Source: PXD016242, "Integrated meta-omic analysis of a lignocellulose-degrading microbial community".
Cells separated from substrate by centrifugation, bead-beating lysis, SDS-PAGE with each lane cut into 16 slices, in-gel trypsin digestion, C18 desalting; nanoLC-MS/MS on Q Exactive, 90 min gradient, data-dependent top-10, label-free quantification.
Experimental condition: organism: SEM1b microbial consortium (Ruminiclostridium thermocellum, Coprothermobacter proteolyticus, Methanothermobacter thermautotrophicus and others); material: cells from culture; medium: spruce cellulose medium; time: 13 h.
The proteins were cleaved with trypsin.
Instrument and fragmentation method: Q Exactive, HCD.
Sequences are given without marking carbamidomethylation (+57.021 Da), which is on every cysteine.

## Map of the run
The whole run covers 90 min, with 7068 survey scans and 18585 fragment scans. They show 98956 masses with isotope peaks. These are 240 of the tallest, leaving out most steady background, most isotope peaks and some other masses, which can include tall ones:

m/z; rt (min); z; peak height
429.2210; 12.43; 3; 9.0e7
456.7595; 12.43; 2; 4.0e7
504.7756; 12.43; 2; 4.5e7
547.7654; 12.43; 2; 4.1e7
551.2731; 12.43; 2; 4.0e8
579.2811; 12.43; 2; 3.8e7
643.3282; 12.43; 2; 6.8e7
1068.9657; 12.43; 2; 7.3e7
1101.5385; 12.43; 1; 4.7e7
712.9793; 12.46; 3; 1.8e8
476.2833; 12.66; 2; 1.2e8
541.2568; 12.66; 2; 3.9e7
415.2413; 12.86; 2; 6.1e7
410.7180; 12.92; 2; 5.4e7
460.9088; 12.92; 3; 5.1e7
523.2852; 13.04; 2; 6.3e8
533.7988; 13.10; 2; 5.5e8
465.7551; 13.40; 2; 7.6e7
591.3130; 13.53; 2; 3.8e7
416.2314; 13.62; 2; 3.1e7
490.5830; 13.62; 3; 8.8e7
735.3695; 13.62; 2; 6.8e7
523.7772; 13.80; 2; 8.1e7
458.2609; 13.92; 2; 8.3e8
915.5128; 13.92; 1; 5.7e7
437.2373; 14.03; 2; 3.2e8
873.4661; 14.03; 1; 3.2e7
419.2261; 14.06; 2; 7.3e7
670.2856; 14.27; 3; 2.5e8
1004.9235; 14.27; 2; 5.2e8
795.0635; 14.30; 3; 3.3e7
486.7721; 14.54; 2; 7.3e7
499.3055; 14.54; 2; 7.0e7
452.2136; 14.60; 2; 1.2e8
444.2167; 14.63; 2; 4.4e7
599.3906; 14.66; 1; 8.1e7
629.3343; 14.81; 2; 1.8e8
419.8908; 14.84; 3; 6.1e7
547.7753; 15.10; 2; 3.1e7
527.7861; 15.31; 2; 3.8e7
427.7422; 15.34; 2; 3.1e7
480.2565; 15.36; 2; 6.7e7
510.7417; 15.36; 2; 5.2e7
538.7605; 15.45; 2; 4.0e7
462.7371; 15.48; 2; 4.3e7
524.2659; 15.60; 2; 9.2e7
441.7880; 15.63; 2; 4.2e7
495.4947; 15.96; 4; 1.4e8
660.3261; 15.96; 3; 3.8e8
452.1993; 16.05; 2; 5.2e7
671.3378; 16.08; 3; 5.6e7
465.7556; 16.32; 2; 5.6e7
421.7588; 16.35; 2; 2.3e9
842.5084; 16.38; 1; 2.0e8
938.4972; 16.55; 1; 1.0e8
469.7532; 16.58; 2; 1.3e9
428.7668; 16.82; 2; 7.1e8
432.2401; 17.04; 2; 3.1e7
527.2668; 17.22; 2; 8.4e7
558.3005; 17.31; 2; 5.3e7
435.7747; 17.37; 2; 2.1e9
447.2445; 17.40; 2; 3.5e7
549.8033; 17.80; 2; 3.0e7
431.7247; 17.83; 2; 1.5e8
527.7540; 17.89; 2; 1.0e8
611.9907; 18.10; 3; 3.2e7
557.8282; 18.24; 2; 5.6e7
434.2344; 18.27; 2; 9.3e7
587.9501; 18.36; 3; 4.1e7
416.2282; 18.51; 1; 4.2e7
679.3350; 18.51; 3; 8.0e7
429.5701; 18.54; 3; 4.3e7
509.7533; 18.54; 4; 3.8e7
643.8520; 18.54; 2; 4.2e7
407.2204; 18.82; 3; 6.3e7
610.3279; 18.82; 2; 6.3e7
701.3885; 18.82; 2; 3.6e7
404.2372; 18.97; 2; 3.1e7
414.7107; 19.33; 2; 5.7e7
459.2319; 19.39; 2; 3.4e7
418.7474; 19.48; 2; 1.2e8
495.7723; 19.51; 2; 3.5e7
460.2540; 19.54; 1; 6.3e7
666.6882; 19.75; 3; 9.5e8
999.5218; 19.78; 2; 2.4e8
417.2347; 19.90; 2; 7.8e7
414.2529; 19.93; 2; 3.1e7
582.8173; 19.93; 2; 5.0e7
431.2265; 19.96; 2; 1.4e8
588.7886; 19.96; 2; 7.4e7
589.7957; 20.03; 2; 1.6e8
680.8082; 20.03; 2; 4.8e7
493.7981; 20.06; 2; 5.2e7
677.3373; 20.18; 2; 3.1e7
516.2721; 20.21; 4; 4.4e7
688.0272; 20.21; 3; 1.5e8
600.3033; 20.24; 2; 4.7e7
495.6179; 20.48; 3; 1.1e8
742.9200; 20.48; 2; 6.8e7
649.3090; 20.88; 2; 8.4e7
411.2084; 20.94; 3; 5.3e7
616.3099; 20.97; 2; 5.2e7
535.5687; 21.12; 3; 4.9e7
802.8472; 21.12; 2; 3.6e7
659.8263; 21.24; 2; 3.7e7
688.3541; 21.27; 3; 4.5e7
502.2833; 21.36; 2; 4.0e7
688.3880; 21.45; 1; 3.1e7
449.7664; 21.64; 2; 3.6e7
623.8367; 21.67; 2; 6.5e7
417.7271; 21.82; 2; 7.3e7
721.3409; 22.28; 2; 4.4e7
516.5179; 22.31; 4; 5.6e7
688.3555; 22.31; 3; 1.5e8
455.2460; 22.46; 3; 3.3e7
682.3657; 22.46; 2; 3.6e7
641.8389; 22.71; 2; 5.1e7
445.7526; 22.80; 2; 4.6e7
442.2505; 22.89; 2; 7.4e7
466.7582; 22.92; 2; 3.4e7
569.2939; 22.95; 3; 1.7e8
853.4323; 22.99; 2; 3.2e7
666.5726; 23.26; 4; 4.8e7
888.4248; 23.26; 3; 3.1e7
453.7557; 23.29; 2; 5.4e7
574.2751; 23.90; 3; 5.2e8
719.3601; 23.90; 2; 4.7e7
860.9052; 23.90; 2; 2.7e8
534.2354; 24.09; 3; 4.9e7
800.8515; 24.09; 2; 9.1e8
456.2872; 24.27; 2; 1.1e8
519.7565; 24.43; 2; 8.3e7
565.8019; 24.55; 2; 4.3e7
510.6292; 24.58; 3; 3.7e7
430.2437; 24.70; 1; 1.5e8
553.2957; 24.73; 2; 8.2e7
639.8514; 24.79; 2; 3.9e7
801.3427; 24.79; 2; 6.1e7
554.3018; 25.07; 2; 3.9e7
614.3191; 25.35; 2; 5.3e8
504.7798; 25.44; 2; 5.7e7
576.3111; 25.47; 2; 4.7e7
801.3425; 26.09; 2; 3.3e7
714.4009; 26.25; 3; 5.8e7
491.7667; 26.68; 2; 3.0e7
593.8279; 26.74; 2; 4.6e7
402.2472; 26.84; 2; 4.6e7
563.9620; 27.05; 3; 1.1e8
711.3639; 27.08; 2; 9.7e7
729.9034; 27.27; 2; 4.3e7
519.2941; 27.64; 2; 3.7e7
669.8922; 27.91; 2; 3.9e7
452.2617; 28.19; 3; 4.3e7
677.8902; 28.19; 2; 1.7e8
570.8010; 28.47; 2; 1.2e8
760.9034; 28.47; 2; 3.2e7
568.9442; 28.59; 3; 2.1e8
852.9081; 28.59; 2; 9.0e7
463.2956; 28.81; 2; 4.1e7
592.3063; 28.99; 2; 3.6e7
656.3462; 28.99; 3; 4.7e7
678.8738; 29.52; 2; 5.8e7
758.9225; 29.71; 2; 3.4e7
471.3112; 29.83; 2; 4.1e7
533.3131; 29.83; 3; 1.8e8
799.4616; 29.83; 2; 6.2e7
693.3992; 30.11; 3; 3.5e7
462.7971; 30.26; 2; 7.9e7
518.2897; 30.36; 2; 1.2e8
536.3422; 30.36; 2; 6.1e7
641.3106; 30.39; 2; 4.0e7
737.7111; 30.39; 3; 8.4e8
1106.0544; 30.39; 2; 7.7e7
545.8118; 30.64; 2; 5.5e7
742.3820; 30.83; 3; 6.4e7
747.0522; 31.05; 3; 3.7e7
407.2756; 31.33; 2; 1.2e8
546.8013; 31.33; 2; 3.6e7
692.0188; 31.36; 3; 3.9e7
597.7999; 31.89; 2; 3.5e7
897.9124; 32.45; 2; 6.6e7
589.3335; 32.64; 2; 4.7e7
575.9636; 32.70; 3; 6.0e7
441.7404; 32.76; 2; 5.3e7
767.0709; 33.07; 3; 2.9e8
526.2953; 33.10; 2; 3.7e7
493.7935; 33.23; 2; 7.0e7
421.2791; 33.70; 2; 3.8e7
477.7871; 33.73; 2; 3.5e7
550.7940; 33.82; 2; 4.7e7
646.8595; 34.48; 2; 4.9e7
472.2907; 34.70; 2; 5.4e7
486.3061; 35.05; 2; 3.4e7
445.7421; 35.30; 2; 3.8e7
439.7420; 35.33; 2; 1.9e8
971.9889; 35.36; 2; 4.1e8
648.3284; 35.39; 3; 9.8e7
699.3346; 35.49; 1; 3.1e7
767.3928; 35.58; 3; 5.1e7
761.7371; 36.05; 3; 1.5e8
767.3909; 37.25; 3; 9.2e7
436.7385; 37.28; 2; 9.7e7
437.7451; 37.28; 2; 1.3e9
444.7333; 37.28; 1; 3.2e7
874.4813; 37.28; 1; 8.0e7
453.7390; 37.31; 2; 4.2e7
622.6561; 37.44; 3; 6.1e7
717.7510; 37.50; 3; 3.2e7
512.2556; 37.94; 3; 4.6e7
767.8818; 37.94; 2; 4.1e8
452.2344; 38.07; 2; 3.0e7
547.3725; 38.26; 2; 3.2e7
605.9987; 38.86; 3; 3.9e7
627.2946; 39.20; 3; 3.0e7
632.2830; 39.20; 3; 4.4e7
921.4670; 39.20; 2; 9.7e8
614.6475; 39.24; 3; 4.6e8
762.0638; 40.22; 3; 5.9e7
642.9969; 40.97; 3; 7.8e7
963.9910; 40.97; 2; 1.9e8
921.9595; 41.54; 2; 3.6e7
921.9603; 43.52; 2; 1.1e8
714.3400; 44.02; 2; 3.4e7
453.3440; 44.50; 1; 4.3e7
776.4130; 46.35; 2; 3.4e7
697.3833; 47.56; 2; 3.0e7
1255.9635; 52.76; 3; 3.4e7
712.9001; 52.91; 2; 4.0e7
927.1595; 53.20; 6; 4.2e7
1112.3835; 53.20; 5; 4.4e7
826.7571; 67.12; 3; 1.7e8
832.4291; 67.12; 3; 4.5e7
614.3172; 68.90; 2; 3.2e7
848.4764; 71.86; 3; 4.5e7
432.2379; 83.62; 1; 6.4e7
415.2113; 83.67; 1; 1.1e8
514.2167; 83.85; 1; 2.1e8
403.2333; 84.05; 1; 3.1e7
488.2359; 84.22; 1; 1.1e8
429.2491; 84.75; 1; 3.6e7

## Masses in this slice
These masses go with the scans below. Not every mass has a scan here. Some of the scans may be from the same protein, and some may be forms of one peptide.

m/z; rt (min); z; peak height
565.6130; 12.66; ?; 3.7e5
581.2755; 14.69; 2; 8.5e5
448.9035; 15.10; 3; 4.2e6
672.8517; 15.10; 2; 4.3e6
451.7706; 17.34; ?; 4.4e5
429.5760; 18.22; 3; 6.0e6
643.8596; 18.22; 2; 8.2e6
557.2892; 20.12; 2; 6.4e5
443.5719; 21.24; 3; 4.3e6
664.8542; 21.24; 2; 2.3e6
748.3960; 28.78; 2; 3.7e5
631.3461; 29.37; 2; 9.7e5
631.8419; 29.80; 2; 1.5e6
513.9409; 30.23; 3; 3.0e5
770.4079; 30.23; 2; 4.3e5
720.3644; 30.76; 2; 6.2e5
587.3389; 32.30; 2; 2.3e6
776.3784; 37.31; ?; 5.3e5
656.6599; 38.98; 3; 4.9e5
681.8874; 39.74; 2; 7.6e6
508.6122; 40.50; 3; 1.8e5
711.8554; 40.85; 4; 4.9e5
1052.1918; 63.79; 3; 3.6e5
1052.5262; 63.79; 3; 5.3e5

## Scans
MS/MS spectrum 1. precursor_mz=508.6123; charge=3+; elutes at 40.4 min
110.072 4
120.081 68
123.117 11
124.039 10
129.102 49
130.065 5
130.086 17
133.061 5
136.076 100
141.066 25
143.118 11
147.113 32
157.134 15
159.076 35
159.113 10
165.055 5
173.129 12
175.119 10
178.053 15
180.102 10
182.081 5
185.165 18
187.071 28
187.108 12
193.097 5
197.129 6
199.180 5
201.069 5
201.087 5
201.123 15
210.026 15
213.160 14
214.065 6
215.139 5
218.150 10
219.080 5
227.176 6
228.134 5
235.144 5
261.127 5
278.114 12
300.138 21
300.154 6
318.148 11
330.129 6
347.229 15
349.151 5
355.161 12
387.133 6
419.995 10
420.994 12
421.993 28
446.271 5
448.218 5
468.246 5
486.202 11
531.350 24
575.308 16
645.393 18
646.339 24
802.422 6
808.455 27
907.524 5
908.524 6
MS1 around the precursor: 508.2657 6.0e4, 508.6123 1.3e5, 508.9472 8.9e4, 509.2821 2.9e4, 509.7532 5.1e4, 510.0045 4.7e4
Peak labels: 147.113 is y1 +K; 347.229 is y3 +TV; 531.350 is y5 +AL; 645.393 is y6 +N; 808.455 is y7 +Y; 907.524 is y8 +V; 187.071 is b2 +GE; 129.102 is y1-H2O; 130.086 is y1-NH3; 387.133 is b4-H2O; 486.202 is b5-H2O; 159.076 is a2; 300.138 is internal MSV-H2O; 318.148 is internal MSV; 349.151 is internal YNA; 448.218 is internal VYNA; 136.076 is imm(Y); 908.524 is y8 13C
Match: GEMSVIVYNALTVK
P(correct): 99%
Alternatives: n/a
Source protein: S-layer domain-containing protein (Cthe_2384, A3DI07, Acetivibrio thermocellus)

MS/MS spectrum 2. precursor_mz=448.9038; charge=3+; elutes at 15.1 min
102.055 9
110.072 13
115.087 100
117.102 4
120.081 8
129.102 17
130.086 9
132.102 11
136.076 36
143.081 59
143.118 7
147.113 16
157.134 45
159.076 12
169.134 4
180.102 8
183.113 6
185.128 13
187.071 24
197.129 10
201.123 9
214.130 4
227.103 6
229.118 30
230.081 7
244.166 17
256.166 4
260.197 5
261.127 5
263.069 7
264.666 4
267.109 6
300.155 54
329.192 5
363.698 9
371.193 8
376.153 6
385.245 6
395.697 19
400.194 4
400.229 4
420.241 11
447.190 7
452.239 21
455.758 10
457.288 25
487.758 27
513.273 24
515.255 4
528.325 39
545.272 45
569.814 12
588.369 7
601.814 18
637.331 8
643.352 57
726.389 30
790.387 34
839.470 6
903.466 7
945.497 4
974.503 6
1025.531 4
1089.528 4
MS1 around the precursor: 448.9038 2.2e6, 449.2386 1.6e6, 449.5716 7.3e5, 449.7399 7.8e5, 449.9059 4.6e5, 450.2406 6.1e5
Peak labels: 147.113 is y1 +K; 244.166 is y2 +P; 457.288 is y4 +GR; 528.325 is y5 +A; 264.666 is y5++; 643.352 is y6 +D; 790.387 is y7 +M(ox); 395.697 is y7++; 903.466 is y8 +L; 452.239 is y8++; 974.503 is y9 +A; 487.758 is y9++; 1089.528 is y10 +D; 545.272 is y10++; 601.814 is y11++ +I; 637.331 is y12++ +A; 143.081 is b2 +AA; 256.166 is b3 +I; 371.193 is b4 +D; 129.102 is y1-H2O; 130.086 is y1-NH3; 726.389 is y7-CH4SO; 363.698 is y7-CH4SO++; 839.470 is y8-CH4SO; 420.241 is y8-CH4SO++; 455.758 is y9-CH4SO++; 1025.531 is y10-CH4SO; 513.273 is y10-CH4SO++; 569.814 is y11-CH4SO++; 115.087 is a2; 157.134 is internal AI-CO; 159.076 is internal DA-CO; 185.128 is internal AI; 187.071 is internal DA; 201.123 is internal ID-CO; 214.130 is internal GR; 229.118 is internal ID; 261.127 is internal LM(ox); 263.069 is internal M(ox)D; 300.155 is internal AID; 376.153 is internal LM(ox)D; 400.194 is internal DAGR; 447.190 is internal DALM(ox)
Match: AAIDALM(ox)DAGRPK
P(correct): 99%
Alternatives: n/a
Source protein: Bifunctional protein PyrR (pyrR, A3DE09, Acetivibrio thermocellus)

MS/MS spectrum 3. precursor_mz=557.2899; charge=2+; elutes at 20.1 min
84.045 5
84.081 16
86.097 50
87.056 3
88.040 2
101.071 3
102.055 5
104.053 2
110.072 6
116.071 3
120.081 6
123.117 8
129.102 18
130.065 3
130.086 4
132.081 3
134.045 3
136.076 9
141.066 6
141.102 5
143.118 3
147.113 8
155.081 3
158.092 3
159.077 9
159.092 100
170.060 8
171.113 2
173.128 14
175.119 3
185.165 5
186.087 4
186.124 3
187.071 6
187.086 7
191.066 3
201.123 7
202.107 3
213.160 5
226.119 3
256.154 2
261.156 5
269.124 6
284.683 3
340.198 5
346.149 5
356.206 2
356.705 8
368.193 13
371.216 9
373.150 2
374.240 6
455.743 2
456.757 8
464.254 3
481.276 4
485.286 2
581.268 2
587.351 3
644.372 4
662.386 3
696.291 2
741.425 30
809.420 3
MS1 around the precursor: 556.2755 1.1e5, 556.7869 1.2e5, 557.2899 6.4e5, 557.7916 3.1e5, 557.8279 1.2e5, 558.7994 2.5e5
Peak labels: 147.113 is y1 +K; 261.156 is y2 +N; 374.240 is y3 +I; 587.351 is y5 +NV; 644.372 is y6 +G; 741.425 is y7 +P; 371.216 is y7++; 464.254 is y8++ +W; 187.071 is b2 +GE; 373.150 is b3 +W; 129.102 is y1-H2O; 130.086 is y1-NH3; 455.743 is y8-NH3++; 159.077 is a2; 155.081 is internal PG; 185.165 is internal VI-CO; 213.160 is internal VI; 269.124 is internal PGN; 368.193 is internal PGNV; 481.276 is internal PGNVI; 84.045 is imm(E-H2O); 84.081 is imm(K-NH3); 86.097 is imm(L/I); 87.056 is imm(N); 102.055 is imm(E); 159.092 is imm(W)
Match: GEWPGNVINK
P(correct): 99%
Alternatives: n/a
Source protein: S-layer domain-containing protein (Cthe_2384, A3DI07, Acetivibrio thermocellus)

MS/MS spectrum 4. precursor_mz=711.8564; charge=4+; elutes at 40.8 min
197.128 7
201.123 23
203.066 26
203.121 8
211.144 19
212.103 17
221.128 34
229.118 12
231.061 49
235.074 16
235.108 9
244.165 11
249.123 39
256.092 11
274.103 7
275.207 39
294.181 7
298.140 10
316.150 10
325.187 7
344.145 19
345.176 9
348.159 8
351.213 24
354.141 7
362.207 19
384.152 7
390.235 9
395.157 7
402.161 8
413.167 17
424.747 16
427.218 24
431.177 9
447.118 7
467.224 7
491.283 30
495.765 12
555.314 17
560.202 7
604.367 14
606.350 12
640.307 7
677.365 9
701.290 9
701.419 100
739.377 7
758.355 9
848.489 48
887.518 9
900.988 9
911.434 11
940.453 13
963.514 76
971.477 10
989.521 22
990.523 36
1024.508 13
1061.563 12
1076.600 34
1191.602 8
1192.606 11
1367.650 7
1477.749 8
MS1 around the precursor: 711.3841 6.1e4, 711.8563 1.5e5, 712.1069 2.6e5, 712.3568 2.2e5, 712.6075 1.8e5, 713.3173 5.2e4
Peak labels: 275.207 is y2 +KK; 390.235 is y3 +D; 491.283 is y4 +T; 604.367 is y5 +I; 701.419 is y6 +P; 351.213 is y6++; 848.489 is y7 +F; 424.747 is y7++; 963.514 is y8 +D; 1076.600 is y9 +I; 1477.749 is y13; 739.377 is y13++; 900.988 is y16++ +PII; 231.061 is b2 +DD; 344.145 is b3 +L; 431.177 is b4 +S; 1367.650 is b12; 413.167 is b4-H2O; 560.202 is b5-H2O; 203.066 is a2; 316.150 is a3; 201.123 is internal LS; 211.144 is internal PI; 229.118 is internal DL; 235.074 is internal SM(ox); 256.092 is internal N(deam)GT-H2O; 274.103 is internal N(deam)GT; 345.176 is internal TDK; 348.159 is internal LSM(ox); 354.141 is internal SEH; 402.161 is internal N(deam)GTQ; 427.218 is internal PITD; 467.224 is internal LSEH; 555.314 is internal PITDK
Match: DDLSM(ox)LSEHPIIN(deam)GTQIDFPITDKK
P(correct): 80%
Alternatives: DDLSM(ox)LSEHPIINGTQ(deam)IDFPITDKK 15%
Source protein: Bifunctional protein PyrR (pyrR, A3DE09, Acetivibrio thermocellus)

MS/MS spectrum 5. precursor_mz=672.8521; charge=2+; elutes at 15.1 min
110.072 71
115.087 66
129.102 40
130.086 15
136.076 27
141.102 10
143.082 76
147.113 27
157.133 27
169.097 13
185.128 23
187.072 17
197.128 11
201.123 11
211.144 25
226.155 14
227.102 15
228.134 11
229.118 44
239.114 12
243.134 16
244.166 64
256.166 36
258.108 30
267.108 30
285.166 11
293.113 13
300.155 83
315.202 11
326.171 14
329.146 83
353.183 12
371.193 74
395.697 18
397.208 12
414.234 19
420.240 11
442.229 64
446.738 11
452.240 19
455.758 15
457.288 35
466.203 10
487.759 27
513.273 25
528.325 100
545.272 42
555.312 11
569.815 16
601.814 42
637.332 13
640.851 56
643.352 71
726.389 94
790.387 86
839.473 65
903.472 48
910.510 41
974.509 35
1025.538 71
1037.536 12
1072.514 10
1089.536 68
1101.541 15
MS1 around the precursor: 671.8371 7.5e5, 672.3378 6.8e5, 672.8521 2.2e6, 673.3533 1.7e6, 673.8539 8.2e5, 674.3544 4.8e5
Same neutral mass as scan 2, in a different charge state and at about the same time. Recurring here: that scan's y8, y8++, y9, y9++, y10, y10++, y11++ and y12++.
Peak labels: 147.113 is y1 +K; 244.166 is y2 +P; 457.288 is y4 +GR; 528.325 is y5 +A; 643.352 is y6 +D; 790.387 is y7 +M(ox); 395.697 is y7++; 903.472 is y8 +L; 452.240 is y8++; 974.509 is y9 +A; 487.759 is y9++; 1089.536 is y10 +D; 545.272 is y10++; 601.814 is y11++ +I; 637.332 is y12++ +A; 143.082 is b2 +AA; 256.166 is b3 +I; 371.193 is b4 +D; 442.229 is b5 +A; 555.312 is b6 +L; 1101.541 is b11; 129.102 is y1-H2O; 130.086 is y1-NH3; 226.155 is y2-H2O; 726.389 is y7-CH4SO; 839.473 is y8-CH4SO; 420.240 is y8-CH4SO++; 910.510 is y9-CH4SO; 455.758 is y9-CH4SO++; 1025.538 is y10-CH4SO; 1072.514 is y10-NH3; 513.273 is y10-CH4SO++; 569.815 is y11-CH4SO++; 353.183 is b4-H2O; 1037.536 is b11-CH4SO; 115.087 is a2; 414.234 is a5; 640.851 is precursor-CH4SO++; 157.133 is internal AI-CO; 185.128 is internal AI; 187.072 is internal DA; 201.123 is internal ID-CO; 229.118 is internal ID; 285.166 is internal AGR; 300.155 is internal AID
Match: AAIDALM(ox)DAGRPK
P(correct): 99%
Alternatives: n/a
Source protein: Bifunctional protein PyrR (pyrR, A3DE09, Acetivibrio thermocellus)

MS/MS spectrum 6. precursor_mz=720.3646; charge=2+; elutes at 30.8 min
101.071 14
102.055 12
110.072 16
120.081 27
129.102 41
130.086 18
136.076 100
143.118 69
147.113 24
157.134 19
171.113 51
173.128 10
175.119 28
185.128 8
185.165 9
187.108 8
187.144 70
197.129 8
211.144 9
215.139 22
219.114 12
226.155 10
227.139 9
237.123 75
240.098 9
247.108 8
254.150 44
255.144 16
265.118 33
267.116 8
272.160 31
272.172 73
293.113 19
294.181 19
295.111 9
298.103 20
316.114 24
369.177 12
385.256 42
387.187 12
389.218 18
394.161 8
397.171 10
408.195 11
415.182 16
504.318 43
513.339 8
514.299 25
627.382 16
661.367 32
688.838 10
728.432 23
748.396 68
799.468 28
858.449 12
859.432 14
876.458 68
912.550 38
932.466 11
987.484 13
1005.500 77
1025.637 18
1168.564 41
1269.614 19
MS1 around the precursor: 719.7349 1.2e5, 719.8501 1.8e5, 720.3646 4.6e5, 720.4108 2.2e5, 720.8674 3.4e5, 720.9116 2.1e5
Peak labels: 175.119 is y1 +R; 272.172 is y2 +P; 385.256 is y3 +L; 514.299 is y4 +E; 661.367 is y5 +F; 748.396 is y6 +S; 876.458 is y7 +Q; 1005.500 is y8 +E; 1269.614 is y10 +TY; 171.113 is b2 +GL; 272.160 is b3 +T; 255.144 is y2-NH3; 858.449 is y7-H2O; 859.432 is y7-NH3; 987.484 is y8-H2O; 254.150 is b3-H2O; 143.118 is a2; 187.144 is internal LT-CO; 197.129 is internal LT-H2O; 211.144 is internal LP; 215.139 is internal LT; 237.123 is internal TY-CO; 247.108 is internal TY-H2O; 265.118 is internal TY; 293.113 is internal YE; 394.161 is internal TYE; 101.071 is imm(Q); 102.055 is imm(E); 120.081 is imm(F); 136.076 is imm(Y)
Match: GLTYEQSFELPR
P(correct): 99%
Alternatives: n/a
Source protein: Signal peptidase I (Cthe_0764, A3DDH0, Acetivibrio thermocellus)
Another precursor seems to contribute: EADVILATGGPGLVK/2 at m/z 720.41, with 147.113 is y1; 316.114 is b3; 415.182 is b4; 513.339 is y5; 627.382 is y7; 728.432 is y8; 799.468 is y9; 912.550 is y10; 1025.637 is y11

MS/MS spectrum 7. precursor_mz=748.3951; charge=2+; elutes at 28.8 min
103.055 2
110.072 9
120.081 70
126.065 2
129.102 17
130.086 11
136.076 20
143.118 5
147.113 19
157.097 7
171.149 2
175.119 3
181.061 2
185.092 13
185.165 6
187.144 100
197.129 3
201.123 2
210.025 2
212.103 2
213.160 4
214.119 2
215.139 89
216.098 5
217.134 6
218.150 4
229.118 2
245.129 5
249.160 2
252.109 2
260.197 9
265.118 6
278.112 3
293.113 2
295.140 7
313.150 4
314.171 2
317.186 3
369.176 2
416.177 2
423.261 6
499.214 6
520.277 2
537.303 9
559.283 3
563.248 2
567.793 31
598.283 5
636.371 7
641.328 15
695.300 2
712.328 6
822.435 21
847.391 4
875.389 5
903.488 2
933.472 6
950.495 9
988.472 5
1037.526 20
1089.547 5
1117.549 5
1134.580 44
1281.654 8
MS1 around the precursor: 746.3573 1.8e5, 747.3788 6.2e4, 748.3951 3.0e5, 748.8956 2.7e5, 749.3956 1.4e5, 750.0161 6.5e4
Peak labels: 147.113 is y1 +K; 260.197 is y2 +I; 423.261 is y3 +Y; 537.303 is y4 +N; 636.371 is y5 +V; 822.435 is y7 +GE; 950.495 is y8 +Q; 1037.526 is y9 +S; 1134.580 is y10 +P; 567.793 is y10++; 1281.654 is y11 +F; 641.328 is y11++; 215.139 is b2 +TL; 129.102 is y1-H2O; 130.086 is y1-NH3; 520.277 is y4-NH3; 933.472 is y8-NH3; 1117.549 is y10-NH3; 559.283 is y10-NH3++; 197.129 is b2-H2O; 187.144 is a2; 157.097 is internal PS-CO; 185.092 is internal PS; 201.123 is internal EV-CO; 214.119 is internal VN; 216.098 is internal SQ; 217.134 is internal FP-CO; 229.118 is internal EV; 245.129 is internal FP; 278.112 is internal NY; 295.140 is internal PSQ-H2O; 313.150 is internal PSQ; 499.214 is internal PSQGE; 598.283 is internal PSQGEV; 120.081 is imm(F); 136.076 is imm(Y)
Match: TLFPSQGEVNYIK
P(correct): 99%
Alternatives: n/a
Source protein: Signal peptidase I (Cthe_0764, A3DDH0, Acetivibrio thermocellus)

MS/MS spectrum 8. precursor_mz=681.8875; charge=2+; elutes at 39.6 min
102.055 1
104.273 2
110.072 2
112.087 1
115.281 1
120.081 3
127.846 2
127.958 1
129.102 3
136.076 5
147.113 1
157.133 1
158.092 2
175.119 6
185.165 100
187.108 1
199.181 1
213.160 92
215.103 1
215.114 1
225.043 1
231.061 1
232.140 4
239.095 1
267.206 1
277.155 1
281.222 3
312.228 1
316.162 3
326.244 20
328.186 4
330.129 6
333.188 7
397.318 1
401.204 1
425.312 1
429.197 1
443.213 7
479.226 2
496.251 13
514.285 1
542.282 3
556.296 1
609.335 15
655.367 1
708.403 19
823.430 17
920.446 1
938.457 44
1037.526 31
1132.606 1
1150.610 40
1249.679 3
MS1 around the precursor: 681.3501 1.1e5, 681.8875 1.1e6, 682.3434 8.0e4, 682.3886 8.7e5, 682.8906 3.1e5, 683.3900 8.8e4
Peak labels: 175.119 is y1 +R; 232.140 is y2 +G; 333.188 is y3 +T; 496.251 is y4 +Y; 609.335 is y5 +L; 708.403 is y6 +V; 823.430 is y7 +D; 938.457 is y8 +D; 1037.526 is y9 +V; 1150.610 is y10 +L; 1249.679 is y11 +V; 213.160 is b2 +IV; 326.244 is b3 +L; 425.312 is b4 +V; 655.367 is b6 +DD; 158.092 is y1-NH3; 215.114 is y2-NH3; 316.162 is y3-NH3; 479.226 is y4-NH3; 920.446 is y8-H2O; 1132.606 is y10-H2O; 185.165 is a2; 397.318 is a4; 187.108 is internal VD-CO; 215.103 is internal VD; 231.061 is internal DD; 277.155 is internal LY; 312.228 is internal VLV; 328.186 is internal LVD; 330.129 is internal VDD; 429.197 is internal VDDV; 443.213 is internal LVDD; 112.087 is imm(R-NH3); 136.076 is imm(Y)
Match: IVLVDDVLYTGR
P(correct): 99%
Alternatives: n/a
Source protein: Bifunctional protein PyrR (pyrR, A3DE09, Acetivibrio thermocellus)

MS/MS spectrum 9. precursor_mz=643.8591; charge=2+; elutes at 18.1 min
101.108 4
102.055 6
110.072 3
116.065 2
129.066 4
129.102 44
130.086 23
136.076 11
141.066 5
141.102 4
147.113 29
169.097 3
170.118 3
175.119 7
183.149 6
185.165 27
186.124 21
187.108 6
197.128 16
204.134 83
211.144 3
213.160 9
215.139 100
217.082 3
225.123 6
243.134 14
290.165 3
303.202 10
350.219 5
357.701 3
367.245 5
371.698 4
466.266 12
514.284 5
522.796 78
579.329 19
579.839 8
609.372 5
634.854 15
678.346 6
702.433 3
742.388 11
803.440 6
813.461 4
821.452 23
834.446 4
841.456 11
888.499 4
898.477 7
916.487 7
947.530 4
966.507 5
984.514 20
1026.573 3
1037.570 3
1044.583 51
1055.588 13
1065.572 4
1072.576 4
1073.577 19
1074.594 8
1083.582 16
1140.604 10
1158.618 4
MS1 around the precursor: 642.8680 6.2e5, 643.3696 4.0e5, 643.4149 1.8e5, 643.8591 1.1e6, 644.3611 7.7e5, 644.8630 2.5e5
Peak labels: 147.113 is y1 +K; 204.134 is y2 +G; 303.202 is y3 +V; 466.266 is y4 +Y; 678.346 is y6 +PD; 834.446 is y7 +R; 947.530 is y8 +I; 1044.583 is y9 +P; 522.796 is y9++; 243.134 is b2 +EL; 609.372 is b5 +PIR; 821.452 is b7 +PD; 984.514 is b8 +Y; 1083.582 is b9 +V; 1140.604 is b10 +G; 129.102 is y1-H2O; 130.086 is y1-NH3; 186.124 is y2-H2O; 187.108 is y2-NH3; 1026.573 is y9-H2O; 514.284 is y9-NH3++; 225.123 is b2-H2O; 803.440 is b7-H2O; 966.507 is b8-H2O; 1065.572 is b9-H2O; 102.055 is a1; 215.139 is a2; 1055.588 is a9; 634.854 is precursor-H2O++; 183.149 is internal LP-CO; 211.144 is internal LP; 367.245 is internal PIR; 579.329 is internal PIRPD; 742.388 is internal PIRPDY; 101.108 is imm(K); 136.076 is imm(Y)
Match: ELPIRPDYVGK
P(correct): 99%
Alternatives: n/a
Source protein: Bifunctional protein PyrR (pyrR, A3DE09, Acetivibrio thermocellus)

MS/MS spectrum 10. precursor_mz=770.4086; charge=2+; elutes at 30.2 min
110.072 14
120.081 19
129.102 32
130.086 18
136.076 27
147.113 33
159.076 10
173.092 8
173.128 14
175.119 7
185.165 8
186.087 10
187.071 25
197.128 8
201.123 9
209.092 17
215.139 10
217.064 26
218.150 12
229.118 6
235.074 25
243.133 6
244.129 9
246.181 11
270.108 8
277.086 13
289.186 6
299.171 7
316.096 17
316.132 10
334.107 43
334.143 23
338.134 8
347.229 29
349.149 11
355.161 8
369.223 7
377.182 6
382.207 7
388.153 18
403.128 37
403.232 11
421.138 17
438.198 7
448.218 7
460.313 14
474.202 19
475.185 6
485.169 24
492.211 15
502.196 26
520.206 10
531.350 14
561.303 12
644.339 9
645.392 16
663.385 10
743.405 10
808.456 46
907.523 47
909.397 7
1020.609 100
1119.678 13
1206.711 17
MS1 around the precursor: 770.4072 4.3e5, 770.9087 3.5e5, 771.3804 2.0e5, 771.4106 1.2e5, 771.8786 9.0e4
Compared with scan 1, this peptide measures about 15.99 Da heavier. Shared peaks include scan 1's b2, y1, y3, y5, y6, y7 and y8.
Peak labels: 147.113 is y1 +K; 246.181 is y2 +V; 347.229 is y3 +T; 460.313 is y4 +L; 531.350 is y5 +A; 645.392 is y6 +N; 808.456 is y7 +Y; 907.523 is y8 +V; 1020.609 is y9 +I; 1119.678 is y10 +V; 1206.711 is y11 +S; 187.071 is b2 +GE; 334.107 is b3 +M(ox); 421.138 is b4 +S; 520.206 is b5 +V; 129.102 is y1-H2O; 130.086 is y1-NH3; 270.108 is b3-CH4SO; 316.096 is b3-H2O; 403.128 is b4-H2O; 502.196 is b5-H2O; 159.076 is a2; 492.211 is a5; 173.128 is internal TV-CO; 186.087 is internal NA; 197.128 is internal LT-H2O; 201.123 is internal TV; 215.139 is internal LT; 217.064 is internal M(ox)S-H2O; 235.074 is internal M(ox)S; 277.086 is internal EM(ox); 299.171 is internal NAL; 316.132 is internal M(ox)SV-H2O; 334.143 is internal M(ox)SV; 349.149 is internal YNA; 377.182 is internal VYN; 448.218 is internal VYNA; 136.076 is imm(Y)
Match: GEM(ox)SVIVYNALTVK
P(correct): 99%
Alternatives: n/a
Source protein: S-layer domain-containing protein (Cthe_2384, A3DI07, Acetivibrio thermocellus)

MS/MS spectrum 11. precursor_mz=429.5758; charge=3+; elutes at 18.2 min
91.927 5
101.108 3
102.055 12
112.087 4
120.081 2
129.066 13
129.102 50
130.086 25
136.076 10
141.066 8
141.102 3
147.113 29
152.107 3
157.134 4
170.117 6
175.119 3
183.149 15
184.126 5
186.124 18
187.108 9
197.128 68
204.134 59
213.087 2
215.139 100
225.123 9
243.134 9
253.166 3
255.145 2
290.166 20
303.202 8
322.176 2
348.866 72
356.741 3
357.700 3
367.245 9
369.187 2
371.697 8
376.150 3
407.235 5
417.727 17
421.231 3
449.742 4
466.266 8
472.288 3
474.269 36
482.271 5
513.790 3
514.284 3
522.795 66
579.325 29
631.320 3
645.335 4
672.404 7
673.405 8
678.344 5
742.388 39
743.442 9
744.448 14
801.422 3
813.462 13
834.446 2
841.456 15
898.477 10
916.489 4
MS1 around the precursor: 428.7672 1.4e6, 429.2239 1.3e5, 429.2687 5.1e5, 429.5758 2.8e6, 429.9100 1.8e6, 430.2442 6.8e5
Same neutral mass as scan 9, at another charge and at about the same time. Recurring here: that scan's b2, y1, y2, y3, y4, y6, y7 and y9++.
Peak labels: 147.113 is y1 +K; 204.134 is y2 +G; 303.202 is y3 +V; 152.107 is y3++; 466.266 is y4 +Y; 678.344 is y6 +PD; 834.446 is y7 +R; 417.727 is y7++; 474.269 is y8++ +I; 522.795 is y9++ +P; 348.866 is y9+++; 243.134 is b2 +EL; 129.102 is y1-H2O; 130.086 is y1-NH3; 186.124 is y2-H2O; 187.108 is y2-NH3; 513.790 is y9-H2O++; 514.284 is y9-NH3++; 225.123 is b2-H2O; 322.176 is b3-H2O; 102.055 is a1; 215.139 is a2; 213.087 is internal PD; 367.245 is internal PIR; 369.187 is internal RPD; 376.150 is internal PDY; 482.271 is internal IRPD; 579.325 is internal PIRPD; 742.388 is internal PIRPDY; 101.108 is imm(K); 112.087 is imm(R-NH3); 136.076 is imm(Y)
Match: ELPIRPDYVGK
P(correct): 99%
Alternatives: n/a
Source protein: Bifunctional protein PyrR (pyrR, A3DE09, Acetivibrio thermocellus)

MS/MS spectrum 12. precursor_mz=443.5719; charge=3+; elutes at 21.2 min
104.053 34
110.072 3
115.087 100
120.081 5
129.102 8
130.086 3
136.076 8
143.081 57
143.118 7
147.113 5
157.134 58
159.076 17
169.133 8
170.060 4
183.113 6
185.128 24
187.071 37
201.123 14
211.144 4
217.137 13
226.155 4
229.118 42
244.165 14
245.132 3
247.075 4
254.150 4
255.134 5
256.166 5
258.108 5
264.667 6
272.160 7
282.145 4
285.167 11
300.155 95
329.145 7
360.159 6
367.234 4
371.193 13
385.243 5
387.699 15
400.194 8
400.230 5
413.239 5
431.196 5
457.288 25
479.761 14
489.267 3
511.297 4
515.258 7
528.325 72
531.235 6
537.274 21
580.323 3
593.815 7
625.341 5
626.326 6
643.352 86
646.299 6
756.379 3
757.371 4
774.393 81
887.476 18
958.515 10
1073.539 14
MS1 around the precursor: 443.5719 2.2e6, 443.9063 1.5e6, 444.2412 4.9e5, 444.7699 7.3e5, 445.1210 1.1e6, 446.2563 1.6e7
Relative to scan 2, this peptide measures about 16.00 Da lighter. Recurring here: that scan's b3, b4, y1, y2, y4, y5, y5++ and y6. Moved by the same mass, divided by the ion's charge: that scan's y7 to 774.393, y7++ to 387.699, y8 to 887.476, y9 to 958.515, y9++ to 479.761.
Peak labels: 147.113 is y1 +K; 244.165 is y2 +P; 457.288 is y4 +GR; 528.325 is y5 +A; 264.667 is y5++; 643.352 is y6 +D; 774.393 is y7 +M; 387.699 is y7++; 887.476 is y8 +L; 958.515 is y9 +A; 479.761 is y9++; 1073.539 is y10 +D; 537.274 is y10++; 593.815 is y11++ +I; 143.081 is b2 +AA; 256.166 is b3 +I; 371.193 is b4 +D; 129.102 is y1-H2O; 130.086 is y1-NH3; 226.155 is y2-H2O; 511.297 is y5-NH3; 625.341 is y6-H2O; 626.326 is y6-NH3; 756.379 is y7-H2O; 757.371 is y7-NH3; 115.087 is a2; 157.134 is internal AI-CO; 159.076 is internal DA-CO; 185.128 is internal AI; 187.071 is internal DA; 201.123 is internal ID-CO; 217.137 is internal LM-CO; 229.118 is internal ID; 245.132 is internal LM; 247.075 is internal MD; 285.167 is internal AGR; 300.155 is internal AID; 360.159 is internal LMD; 400.194 is internal DAGR; 413.239 is internal IDAL; 431.196 is internal DALM; 104.053 is imm(M)
Match: AAIDALMDAGRPK
P(correct): 99%
Alternatives: n/a
Source protein: Bifunctional protein PyrR (pyrR, A3DE09, Acetivibrio thermocellus)

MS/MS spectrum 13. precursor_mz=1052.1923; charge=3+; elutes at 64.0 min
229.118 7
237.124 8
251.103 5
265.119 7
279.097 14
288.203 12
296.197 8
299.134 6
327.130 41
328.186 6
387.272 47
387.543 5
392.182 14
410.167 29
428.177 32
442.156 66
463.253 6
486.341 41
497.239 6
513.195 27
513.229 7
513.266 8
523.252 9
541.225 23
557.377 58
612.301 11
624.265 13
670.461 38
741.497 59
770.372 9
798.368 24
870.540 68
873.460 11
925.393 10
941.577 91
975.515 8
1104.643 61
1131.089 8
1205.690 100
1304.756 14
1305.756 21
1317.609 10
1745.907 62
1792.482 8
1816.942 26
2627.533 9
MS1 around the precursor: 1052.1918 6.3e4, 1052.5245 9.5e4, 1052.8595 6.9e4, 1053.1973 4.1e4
Peak labels: 288.203 is y2 +IR; 387.272 is y3 +V; 486.341 is y4 +V; 557.377 is y5 +A; 670.461 is y6 +L; 741.497 is y7 +A; 870.540 is y8 +E; 941.577 is y9 +A; 1104.643 is y10 +Y; 1205.690 is y11 +T; 1304.756 is y12 +V; 1745.907 is y16; 873.460 is y16++; 1816.942 is y17 +A; 279.097 is b2 +YD; 392.182 is b3 +L; 798.368 is b7; 251.103 is a2; 770.372 is a7; 229.118 is internal DL; 237.124 is internal TY-CO; 265.119 is internal TY; 327.130 is internal PDN; 328.186 is internal DLV; 428.177 is internal PDNT; 442.156 is internal PDND; 541.225 is internal PDNDV; 612.301 is internal PDNTIA; 1305.756 is y12 13C
Match: YDLVSGYPDNTIAPDNDVTYAEALAVVIR
P(correct): 99%
Alternatives: n/a
Source protein: S-layer domain-containing protein (Cthe_2384, A3DI07, Acetivibrio thermocellus)

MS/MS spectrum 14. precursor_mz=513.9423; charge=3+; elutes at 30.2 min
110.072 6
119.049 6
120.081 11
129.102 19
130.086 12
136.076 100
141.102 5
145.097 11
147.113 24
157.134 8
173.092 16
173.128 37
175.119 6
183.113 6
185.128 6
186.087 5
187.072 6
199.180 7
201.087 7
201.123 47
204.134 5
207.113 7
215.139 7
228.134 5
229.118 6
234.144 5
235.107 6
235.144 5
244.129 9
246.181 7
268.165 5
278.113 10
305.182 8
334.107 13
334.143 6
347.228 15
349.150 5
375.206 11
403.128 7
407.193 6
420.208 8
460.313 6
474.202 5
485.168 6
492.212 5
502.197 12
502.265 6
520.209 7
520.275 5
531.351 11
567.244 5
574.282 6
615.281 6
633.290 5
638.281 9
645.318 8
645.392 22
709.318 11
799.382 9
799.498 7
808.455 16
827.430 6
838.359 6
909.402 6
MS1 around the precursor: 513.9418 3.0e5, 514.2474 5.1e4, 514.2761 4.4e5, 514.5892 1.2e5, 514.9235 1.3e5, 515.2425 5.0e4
The same neutral mass as scan 10, in a different charge state and at about the same time. The peaks in common include that scan's b5, y1, y2, y3, y4, y5, y6 and y7.
Peak labels: 147.113 is y1 +K; 246.181 is y2 +V; 347.228 is y3 +T; 460.313 is y4 +L; 531.351 is y5 +A; 645.392 is y6 +N; 808.455 is y7 +Y; 187.072 is b2 +GE; 334.107 is b3 +M(ox); 520.209 is b5 +SV; 633.290 is b6 +I; 129.102 is y1-H2O; 130.086 is y1-NH3; 403.128 is b4-H2O; 502.197 is b5-H2O; 615.281 is b6-H2O; 492.212 is a5; 334.143 is internal M(ox)SV; 349.150 is internal YNA; 136.076 is imm(Y)
Match: GEM(ox)SVIVYNALTVK
P(correct): 99%
Alternatives: n/a
Source protein: S-layer domain-containing protein (Cthe_2384, A3DI07, Acetivibrio thermocellus)
Another precursor seems to contribute: TAAYLLAEAAM(ox)DTGK/3 at m/z 514.59, with 173.092 is b2; 204.134 is y2; 244.129 is b3; 305.182 is y3; 407.193 is b4; 420.208 is y4; 520.275 is b5; 567.244 is y5; 638.281 is y6; 709.318 is y7; 838.359 is y8; 909.402 is y9

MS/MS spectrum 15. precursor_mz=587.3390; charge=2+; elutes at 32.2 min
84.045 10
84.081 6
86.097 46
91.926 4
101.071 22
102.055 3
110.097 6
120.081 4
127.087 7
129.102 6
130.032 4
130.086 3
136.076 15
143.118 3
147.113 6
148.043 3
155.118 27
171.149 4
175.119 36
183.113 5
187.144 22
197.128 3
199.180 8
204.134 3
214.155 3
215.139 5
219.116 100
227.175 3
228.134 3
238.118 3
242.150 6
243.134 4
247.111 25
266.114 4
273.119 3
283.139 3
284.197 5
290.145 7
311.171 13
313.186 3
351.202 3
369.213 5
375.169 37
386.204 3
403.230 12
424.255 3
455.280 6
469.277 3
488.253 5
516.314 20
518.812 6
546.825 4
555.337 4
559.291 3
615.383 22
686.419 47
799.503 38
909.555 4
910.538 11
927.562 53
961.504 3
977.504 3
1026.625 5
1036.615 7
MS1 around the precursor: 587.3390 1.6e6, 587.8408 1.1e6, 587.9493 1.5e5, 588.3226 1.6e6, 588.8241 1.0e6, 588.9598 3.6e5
Peak labels: 175.119 is y1 +R; 290.145 is y2 +D; 403.230 is y3 +I; 516.314 is y4 +L; 615.383 is y5 +V; 686.419 is y6 +A; 799.503 is y7 +L; 927.562 is y8 +Q; 1026.625 is y9 +V; 247.111 is b2 +M(ox)V; 375.169 is b3 +Q; 488.253 is b4 +L; 559.291 is b5 +A; 273.119 is y2-NH3; 386.204 is y3-NH3; 909.555 is y8-H2O; 910.538 is y8-NH3; 455.280 is y8-H2O++; 183.113 is b2-CH4SO; 311.171 is b3-CH4SO; 424.255 is b4-CH4SO; 219.116 is a2; 555.337 is precursor-CH4SO++; 199.180 is internal LI-CO; 214.155 is internal QL-CO; 227.175 is internal LI; 228.134 is internal VQ; 242.150 is internal QL; 284.197 is internal LAV; 313.186 is internal QLA; 84.045 is imm(Q-NH3); 86.097 is imm(L/I); 101.071 is imm(Q)
Match: M(ox)VQLAVLIDR
P(correct): 99%
Alternatives: n/a
Source protein: Bifunctional protein PyrR (pyrR, A3DE09, Acetivibrio thermocellus)

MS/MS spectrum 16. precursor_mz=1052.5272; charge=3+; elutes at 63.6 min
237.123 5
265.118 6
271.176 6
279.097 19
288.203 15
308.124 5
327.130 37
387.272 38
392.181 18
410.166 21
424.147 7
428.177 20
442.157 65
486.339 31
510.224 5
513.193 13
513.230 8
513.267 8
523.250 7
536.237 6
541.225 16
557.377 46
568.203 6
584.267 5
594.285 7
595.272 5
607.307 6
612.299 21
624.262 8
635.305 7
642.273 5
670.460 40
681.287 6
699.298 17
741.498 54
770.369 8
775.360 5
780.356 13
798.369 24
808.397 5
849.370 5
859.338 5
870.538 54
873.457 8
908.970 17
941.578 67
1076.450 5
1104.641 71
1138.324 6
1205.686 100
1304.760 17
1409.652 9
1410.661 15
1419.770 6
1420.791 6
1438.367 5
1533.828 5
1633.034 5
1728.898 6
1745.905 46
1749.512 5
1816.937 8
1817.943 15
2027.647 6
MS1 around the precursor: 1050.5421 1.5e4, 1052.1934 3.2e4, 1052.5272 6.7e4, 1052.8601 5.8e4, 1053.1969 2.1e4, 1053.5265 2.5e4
Peak labels: 288.203 is y2 +IR; 387.272 is y3 +V; 486.339 is y4 +V; 557.377 is y5 +A; 670.460 is y6 +L; 741.498 is y7 +A; 870.538 is y8 +E; 941.578 is y9 +A; 1104.641 is y10 +Y; 1205.686 is y11 +T; 1304.760 is y12 +V; 1419.770 is y13 +D; 1533.828 is y14 +N; 1745.905 is y16 +PD; 873.457 is y16++; 1816.937 is y17 +A; 908.970 is y17++; 279.097 is b2 +YD; 392.181 is b3 +L; 635.305 is b6 +VSG; 798.369 is b7 +Y; 1409.652 is b13; 271.176 is y2-NH3; 780.356 is b7-H2O; 607.307 is a6; 770.369 is a7; 237.123 is internal TY-CO; 265.118 is internal TY; 308.124 is internal SGY; 327.130 is internal PDN; 428.177 is internal PDNT; 442.157 is internal PDND; 541.225 is internal PDNDV; 612.299 is internal PDNTIA; 642.273 is internal PDNDVT; 1410.661 is b13 13C; 1817.943 is y17 13C
Match: YDLVSGYPDNTIAPDNDVTYAEALAVVIR picked at isotope +1
P(correct): 95%
Alternatives: n/a
Source protein: S-layer domain-containing protein (Cthe_2384, A3DI07, Acetivibrio thermocellus)

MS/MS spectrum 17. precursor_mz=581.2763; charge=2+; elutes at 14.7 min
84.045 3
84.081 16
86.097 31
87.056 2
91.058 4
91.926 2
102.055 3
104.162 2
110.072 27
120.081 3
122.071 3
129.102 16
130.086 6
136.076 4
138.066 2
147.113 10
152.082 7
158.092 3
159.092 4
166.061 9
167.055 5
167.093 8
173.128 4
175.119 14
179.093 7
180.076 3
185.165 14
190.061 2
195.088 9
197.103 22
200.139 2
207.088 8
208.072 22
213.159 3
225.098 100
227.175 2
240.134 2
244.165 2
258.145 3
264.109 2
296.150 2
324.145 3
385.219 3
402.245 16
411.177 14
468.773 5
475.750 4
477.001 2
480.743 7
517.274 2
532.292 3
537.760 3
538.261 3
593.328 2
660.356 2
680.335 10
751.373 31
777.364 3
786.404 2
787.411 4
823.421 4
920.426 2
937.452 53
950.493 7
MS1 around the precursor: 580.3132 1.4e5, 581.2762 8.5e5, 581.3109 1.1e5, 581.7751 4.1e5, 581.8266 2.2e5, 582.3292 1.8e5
Peak labels: 175.119 is y1 +R; 402.245 is y3 +NI; 517.274 is y4 +D; 680.335 is y5 +Y; 751.373 is y6 +A; 937.452 is y7 +W; 537.760 is y8++ +H; 225.098 is b2 +SH; 411.177 is b3 +W; 158.092 is y1-NH3; 385.219 is y3-NH3; 920.426 is y7-NH3; 207.088 is b2-H2O; 197.103 is a2; 296.150 is internal HW-CO; 324.145 is internal HW; 86.097 is imm(L/I); 87.056 is imm(N); 110.072 is imm(H); 136.076 is imm(Y); 159.092 is imm(W); 538.261 is y8++ 13C
Match: SHWAYDNIR
P(correct): 99%
Alternatives: n/a
Source protein: S-layer domain-containing protein (Cthe_2384, A3DI07, Acetivibrio thermocellus)

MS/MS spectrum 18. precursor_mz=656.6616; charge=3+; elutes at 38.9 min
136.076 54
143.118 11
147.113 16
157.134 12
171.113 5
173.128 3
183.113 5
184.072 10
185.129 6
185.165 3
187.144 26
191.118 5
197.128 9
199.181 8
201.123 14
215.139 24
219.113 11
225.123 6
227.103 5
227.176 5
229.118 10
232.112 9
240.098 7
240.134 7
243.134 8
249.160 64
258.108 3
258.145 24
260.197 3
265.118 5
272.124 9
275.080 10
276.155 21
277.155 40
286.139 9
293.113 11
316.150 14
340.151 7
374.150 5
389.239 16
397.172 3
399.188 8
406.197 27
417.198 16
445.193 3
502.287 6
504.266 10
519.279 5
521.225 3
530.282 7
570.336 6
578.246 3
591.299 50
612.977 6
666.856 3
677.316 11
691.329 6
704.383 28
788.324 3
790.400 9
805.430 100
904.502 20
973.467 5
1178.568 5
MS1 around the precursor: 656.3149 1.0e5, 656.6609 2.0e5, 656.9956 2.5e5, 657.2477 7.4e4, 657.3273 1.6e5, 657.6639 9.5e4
Peak labels: 147.113 is y1 +K; 276.155 is y2 +E; 389.239 is y3 +I; 504.266 is y4 +D; 591.299 is y5 +S; 704.383 is y6 +I; 805.430 is y7 +T; 904.502 is y8 +V; 1178.568 is y10 +NC; 277.155 is b2 +LY; 406.197 is b3 +E; 519.279 is b4 +I; 691.329 is b6 +DG; 790.400 is b7 +V; 258.145 is y2-H2O; 249.160 is a2; 173.128 is internal VT-CO; 183.113 is internal VT-H2O; 187.144 is internal TI-CO; 197.128 is internal TI-H2O; 201.123 is internal VT; 215.139 is internal TI; 225.123 is internal EI-H2O; 229.118 is internal ID; 243.134 is internal EI; 265.118 is internal YE-CO; 272.124 is internal DGV; 275.080 is internal NC; 286.139 is internal IDG; 293.113 is internal YE; 316.150 is internal ISD; 374.150 is internal VNC; 417.198 is internal TISD; 445.193 is internal SDIE; 521.225 is internal YEID; 136.076 is imm(Y)
Match: LYEIDGVNCVTISDIEK
P(correct): 99%
Alternatives: n/a
Source protein: Bifunctional protein PyrR (pyrR, A3DE09, Acetivibrio thermocellus)

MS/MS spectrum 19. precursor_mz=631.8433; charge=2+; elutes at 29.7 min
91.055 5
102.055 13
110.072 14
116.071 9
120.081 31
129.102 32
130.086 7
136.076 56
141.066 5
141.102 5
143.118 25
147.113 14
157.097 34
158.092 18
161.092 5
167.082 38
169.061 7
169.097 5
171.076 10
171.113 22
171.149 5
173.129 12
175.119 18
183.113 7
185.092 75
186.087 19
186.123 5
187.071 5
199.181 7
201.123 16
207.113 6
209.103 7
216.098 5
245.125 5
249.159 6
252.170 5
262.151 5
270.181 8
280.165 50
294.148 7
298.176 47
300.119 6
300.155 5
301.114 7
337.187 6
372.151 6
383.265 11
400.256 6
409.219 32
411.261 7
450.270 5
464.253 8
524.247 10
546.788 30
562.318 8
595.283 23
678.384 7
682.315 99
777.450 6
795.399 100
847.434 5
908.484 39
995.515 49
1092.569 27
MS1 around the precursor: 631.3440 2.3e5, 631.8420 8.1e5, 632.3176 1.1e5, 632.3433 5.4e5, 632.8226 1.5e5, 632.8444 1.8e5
Peak labels: 147.113 is y1 +K; 294.148 is y2 +M(ox); 464.253 is y4 +GI; 678.384 is y6 +TL; 777.450 is y7 +V; 186.087 is b2 +NA; 301.114 is b3 +D; 372.151 is b4 +A; 129.102 is y1-H2O; 130.086 is y1-NH3; 400.256 is y4-CH4SO; 169.061 is b2-NH3; 158.092 is a2
Match: NADALVTLGIM(ox)K picked at isotope +1
P(correct): 90%
Alternatives: n/a
Source protein: S-layer domain-containing protein (Cthe_2384, A3DI07, Acetivibrio thermocellus)

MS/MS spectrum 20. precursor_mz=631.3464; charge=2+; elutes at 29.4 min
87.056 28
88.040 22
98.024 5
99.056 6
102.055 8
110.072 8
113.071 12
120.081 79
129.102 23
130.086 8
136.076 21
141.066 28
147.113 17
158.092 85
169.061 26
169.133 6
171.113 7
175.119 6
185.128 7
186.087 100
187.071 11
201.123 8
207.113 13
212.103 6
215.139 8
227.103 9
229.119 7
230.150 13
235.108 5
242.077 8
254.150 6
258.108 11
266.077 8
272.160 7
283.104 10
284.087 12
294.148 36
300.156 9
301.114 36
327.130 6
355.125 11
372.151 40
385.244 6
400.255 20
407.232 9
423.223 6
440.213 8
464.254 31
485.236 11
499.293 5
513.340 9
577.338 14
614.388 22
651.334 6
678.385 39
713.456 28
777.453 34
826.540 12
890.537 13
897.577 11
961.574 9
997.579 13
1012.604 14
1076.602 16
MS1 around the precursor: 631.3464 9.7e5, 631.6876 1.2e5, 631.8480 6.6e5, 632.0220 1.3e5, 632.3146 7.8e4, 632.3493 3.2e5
Peak labels: 147.113 is y1 +K; 294.148 is y2 +M(ox); 407.232 is y3 +I; 464.254 is y4 +G; 577.338 is y5 +L; 678.385 is y6 +T; 777.453 is y7 +V; 890.537 is y8 +L; 961.574 is y9 +A; 1076.602 is y10 +D; 186.087 is b2 +NA; 301.114 is b3 +D; 372.151 is b4 +A; 485.236 is b5 +L; 129.102 is y1-H2O; 130.086 is y1-NH3; 230.150 is y2-CH4SO; 400.255 is y4-CH4SO; 513.340 is y5-CH4SO; 614.388 is y6-CH4SO; 713.456 is y7-CH4SO; 826.540 is y8-CH4SO; 897.577 is y9-CH4SO; 1012.604 is y10-CH4SO; 169.061 is b2-NH3; 283.104 is b3-H2O; 284.087 is b3-NH3; 355.125 is b4-NH3; 87.056 is a1; 158.092 is a2; 171.113 is internal LG; 185.128 is internal AL; 187.071 is internal AD; 201.123 is internal VT; 215.139 is internal TL; 254.150 is internal TLG-H2O; 258.108 is internal ADA; 272.160 is internal TLG; 300.156 is internal DAL; 385.244 is internal ALVT; 88.040 is imm(D)
Match: NADALVTLGIM(ox)K
P(correct): 99%
Alternatives: n/a
Source protein: S-layer domain-containing protein (Cthe_2384, A3DI07, Acetivibrio thermocellus)

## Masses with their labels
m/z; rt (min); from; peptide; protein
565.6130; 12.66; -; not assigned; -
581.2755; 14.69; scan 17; SHWAYDNIR; S-layer domain-containing protein (A3DI07)
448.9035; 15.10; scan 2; AAIDALM(ox)DAGRPK; pyrR
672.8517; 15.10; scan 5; AAIDALM(ox)DAGRPK; pyrR
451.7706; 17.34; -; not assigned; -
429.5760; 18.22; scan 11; ELPIRPDYVGK; pyrR
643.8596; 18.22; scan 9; ELPIRPDYVGK; pyrR
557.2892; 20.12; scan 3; GEWPGNVINK; S-layer domain-containing protein (A3DI07)
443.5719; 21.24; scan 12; AAIDALMDAGRPK; pyrR
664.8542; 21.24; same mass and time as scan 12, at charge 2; AAIDALMDAGRPK; pyrR
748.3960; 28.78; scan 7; TLFPSQGEVNYIK; Signal peptidase I (A3DDH0)
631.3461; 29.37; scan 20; NADALVTLGIM(ox)K; S-layer domain-containing protein (A3DI07)
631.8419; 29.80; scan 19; NADALVTLGIM(ox)K picked at isotope +1; S-layer domain-containing protein (A3DI07)
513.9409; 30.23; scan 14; GEM(ox)SVIVYNALTVK; S-layer domain-containing protein (A3DI07)
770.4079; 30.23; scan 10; GEM(ox)SVIVYNALTVK; S-layer domain-containing protein (A3DI07)
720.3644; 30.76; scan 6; GLTYEQSFELPR; Signal peptidase I (A3DDH0)
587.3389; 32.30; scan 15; M(ox)VQLAVLIDR; pyrR
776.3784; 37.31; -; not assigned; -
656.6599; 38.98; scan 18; LYEIDGVNCVTISDIEK; pyrR
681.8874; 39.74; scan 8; IVLVDDVLYTGR; pyrR
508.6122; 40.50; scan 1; GEMSVIVYNALTVK; S-layer domain-containing protein (A3DI07)
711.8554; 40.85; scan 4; DDLSM(ox)LSEHPIIN(deam)GTQIDFPITDKK (site uncertain); pyrR
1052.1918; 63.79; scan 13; YDLVSGYPDNTIAPDNDVTYAEALAVVIR; S-layer domain-containing protein (A3DI07)
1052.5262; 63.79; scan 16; YDLVSGYPDNTIAPDNDVTYAEALAVVIR picked at isotope +1; S-layer domain-containing protein (A3DI07)

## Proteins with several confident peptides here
- Scans 1, 3, 10, 13, 14, 16, 17, 19 and 20: 5 peptides of S-layer domain-containing protein (Cthe_2384, A3DI07, Acetivibrio thermocellus). These scans cover residues 34-45, 92-100, 105-133, 143-152 and 173-186 of its 189 residues.
- Scans 2, 4, 5, 8, 9, 11, 12, 15 and 18: 6 peptides of Bifunctional protein PyrR (pyrR, A3DE09, Acetivibrio thermocellus). These scans cover residues 74-110, 114-136, 140-150 and 164-180 of its 184 residues.
- Scans 6 and 7: 2 peptides of Signal peptidase I (Cthe_0764, A3DDH0, Acetivibrio thermocellus). These scans cover residues 118-130 and 161-172 of its 221 residues.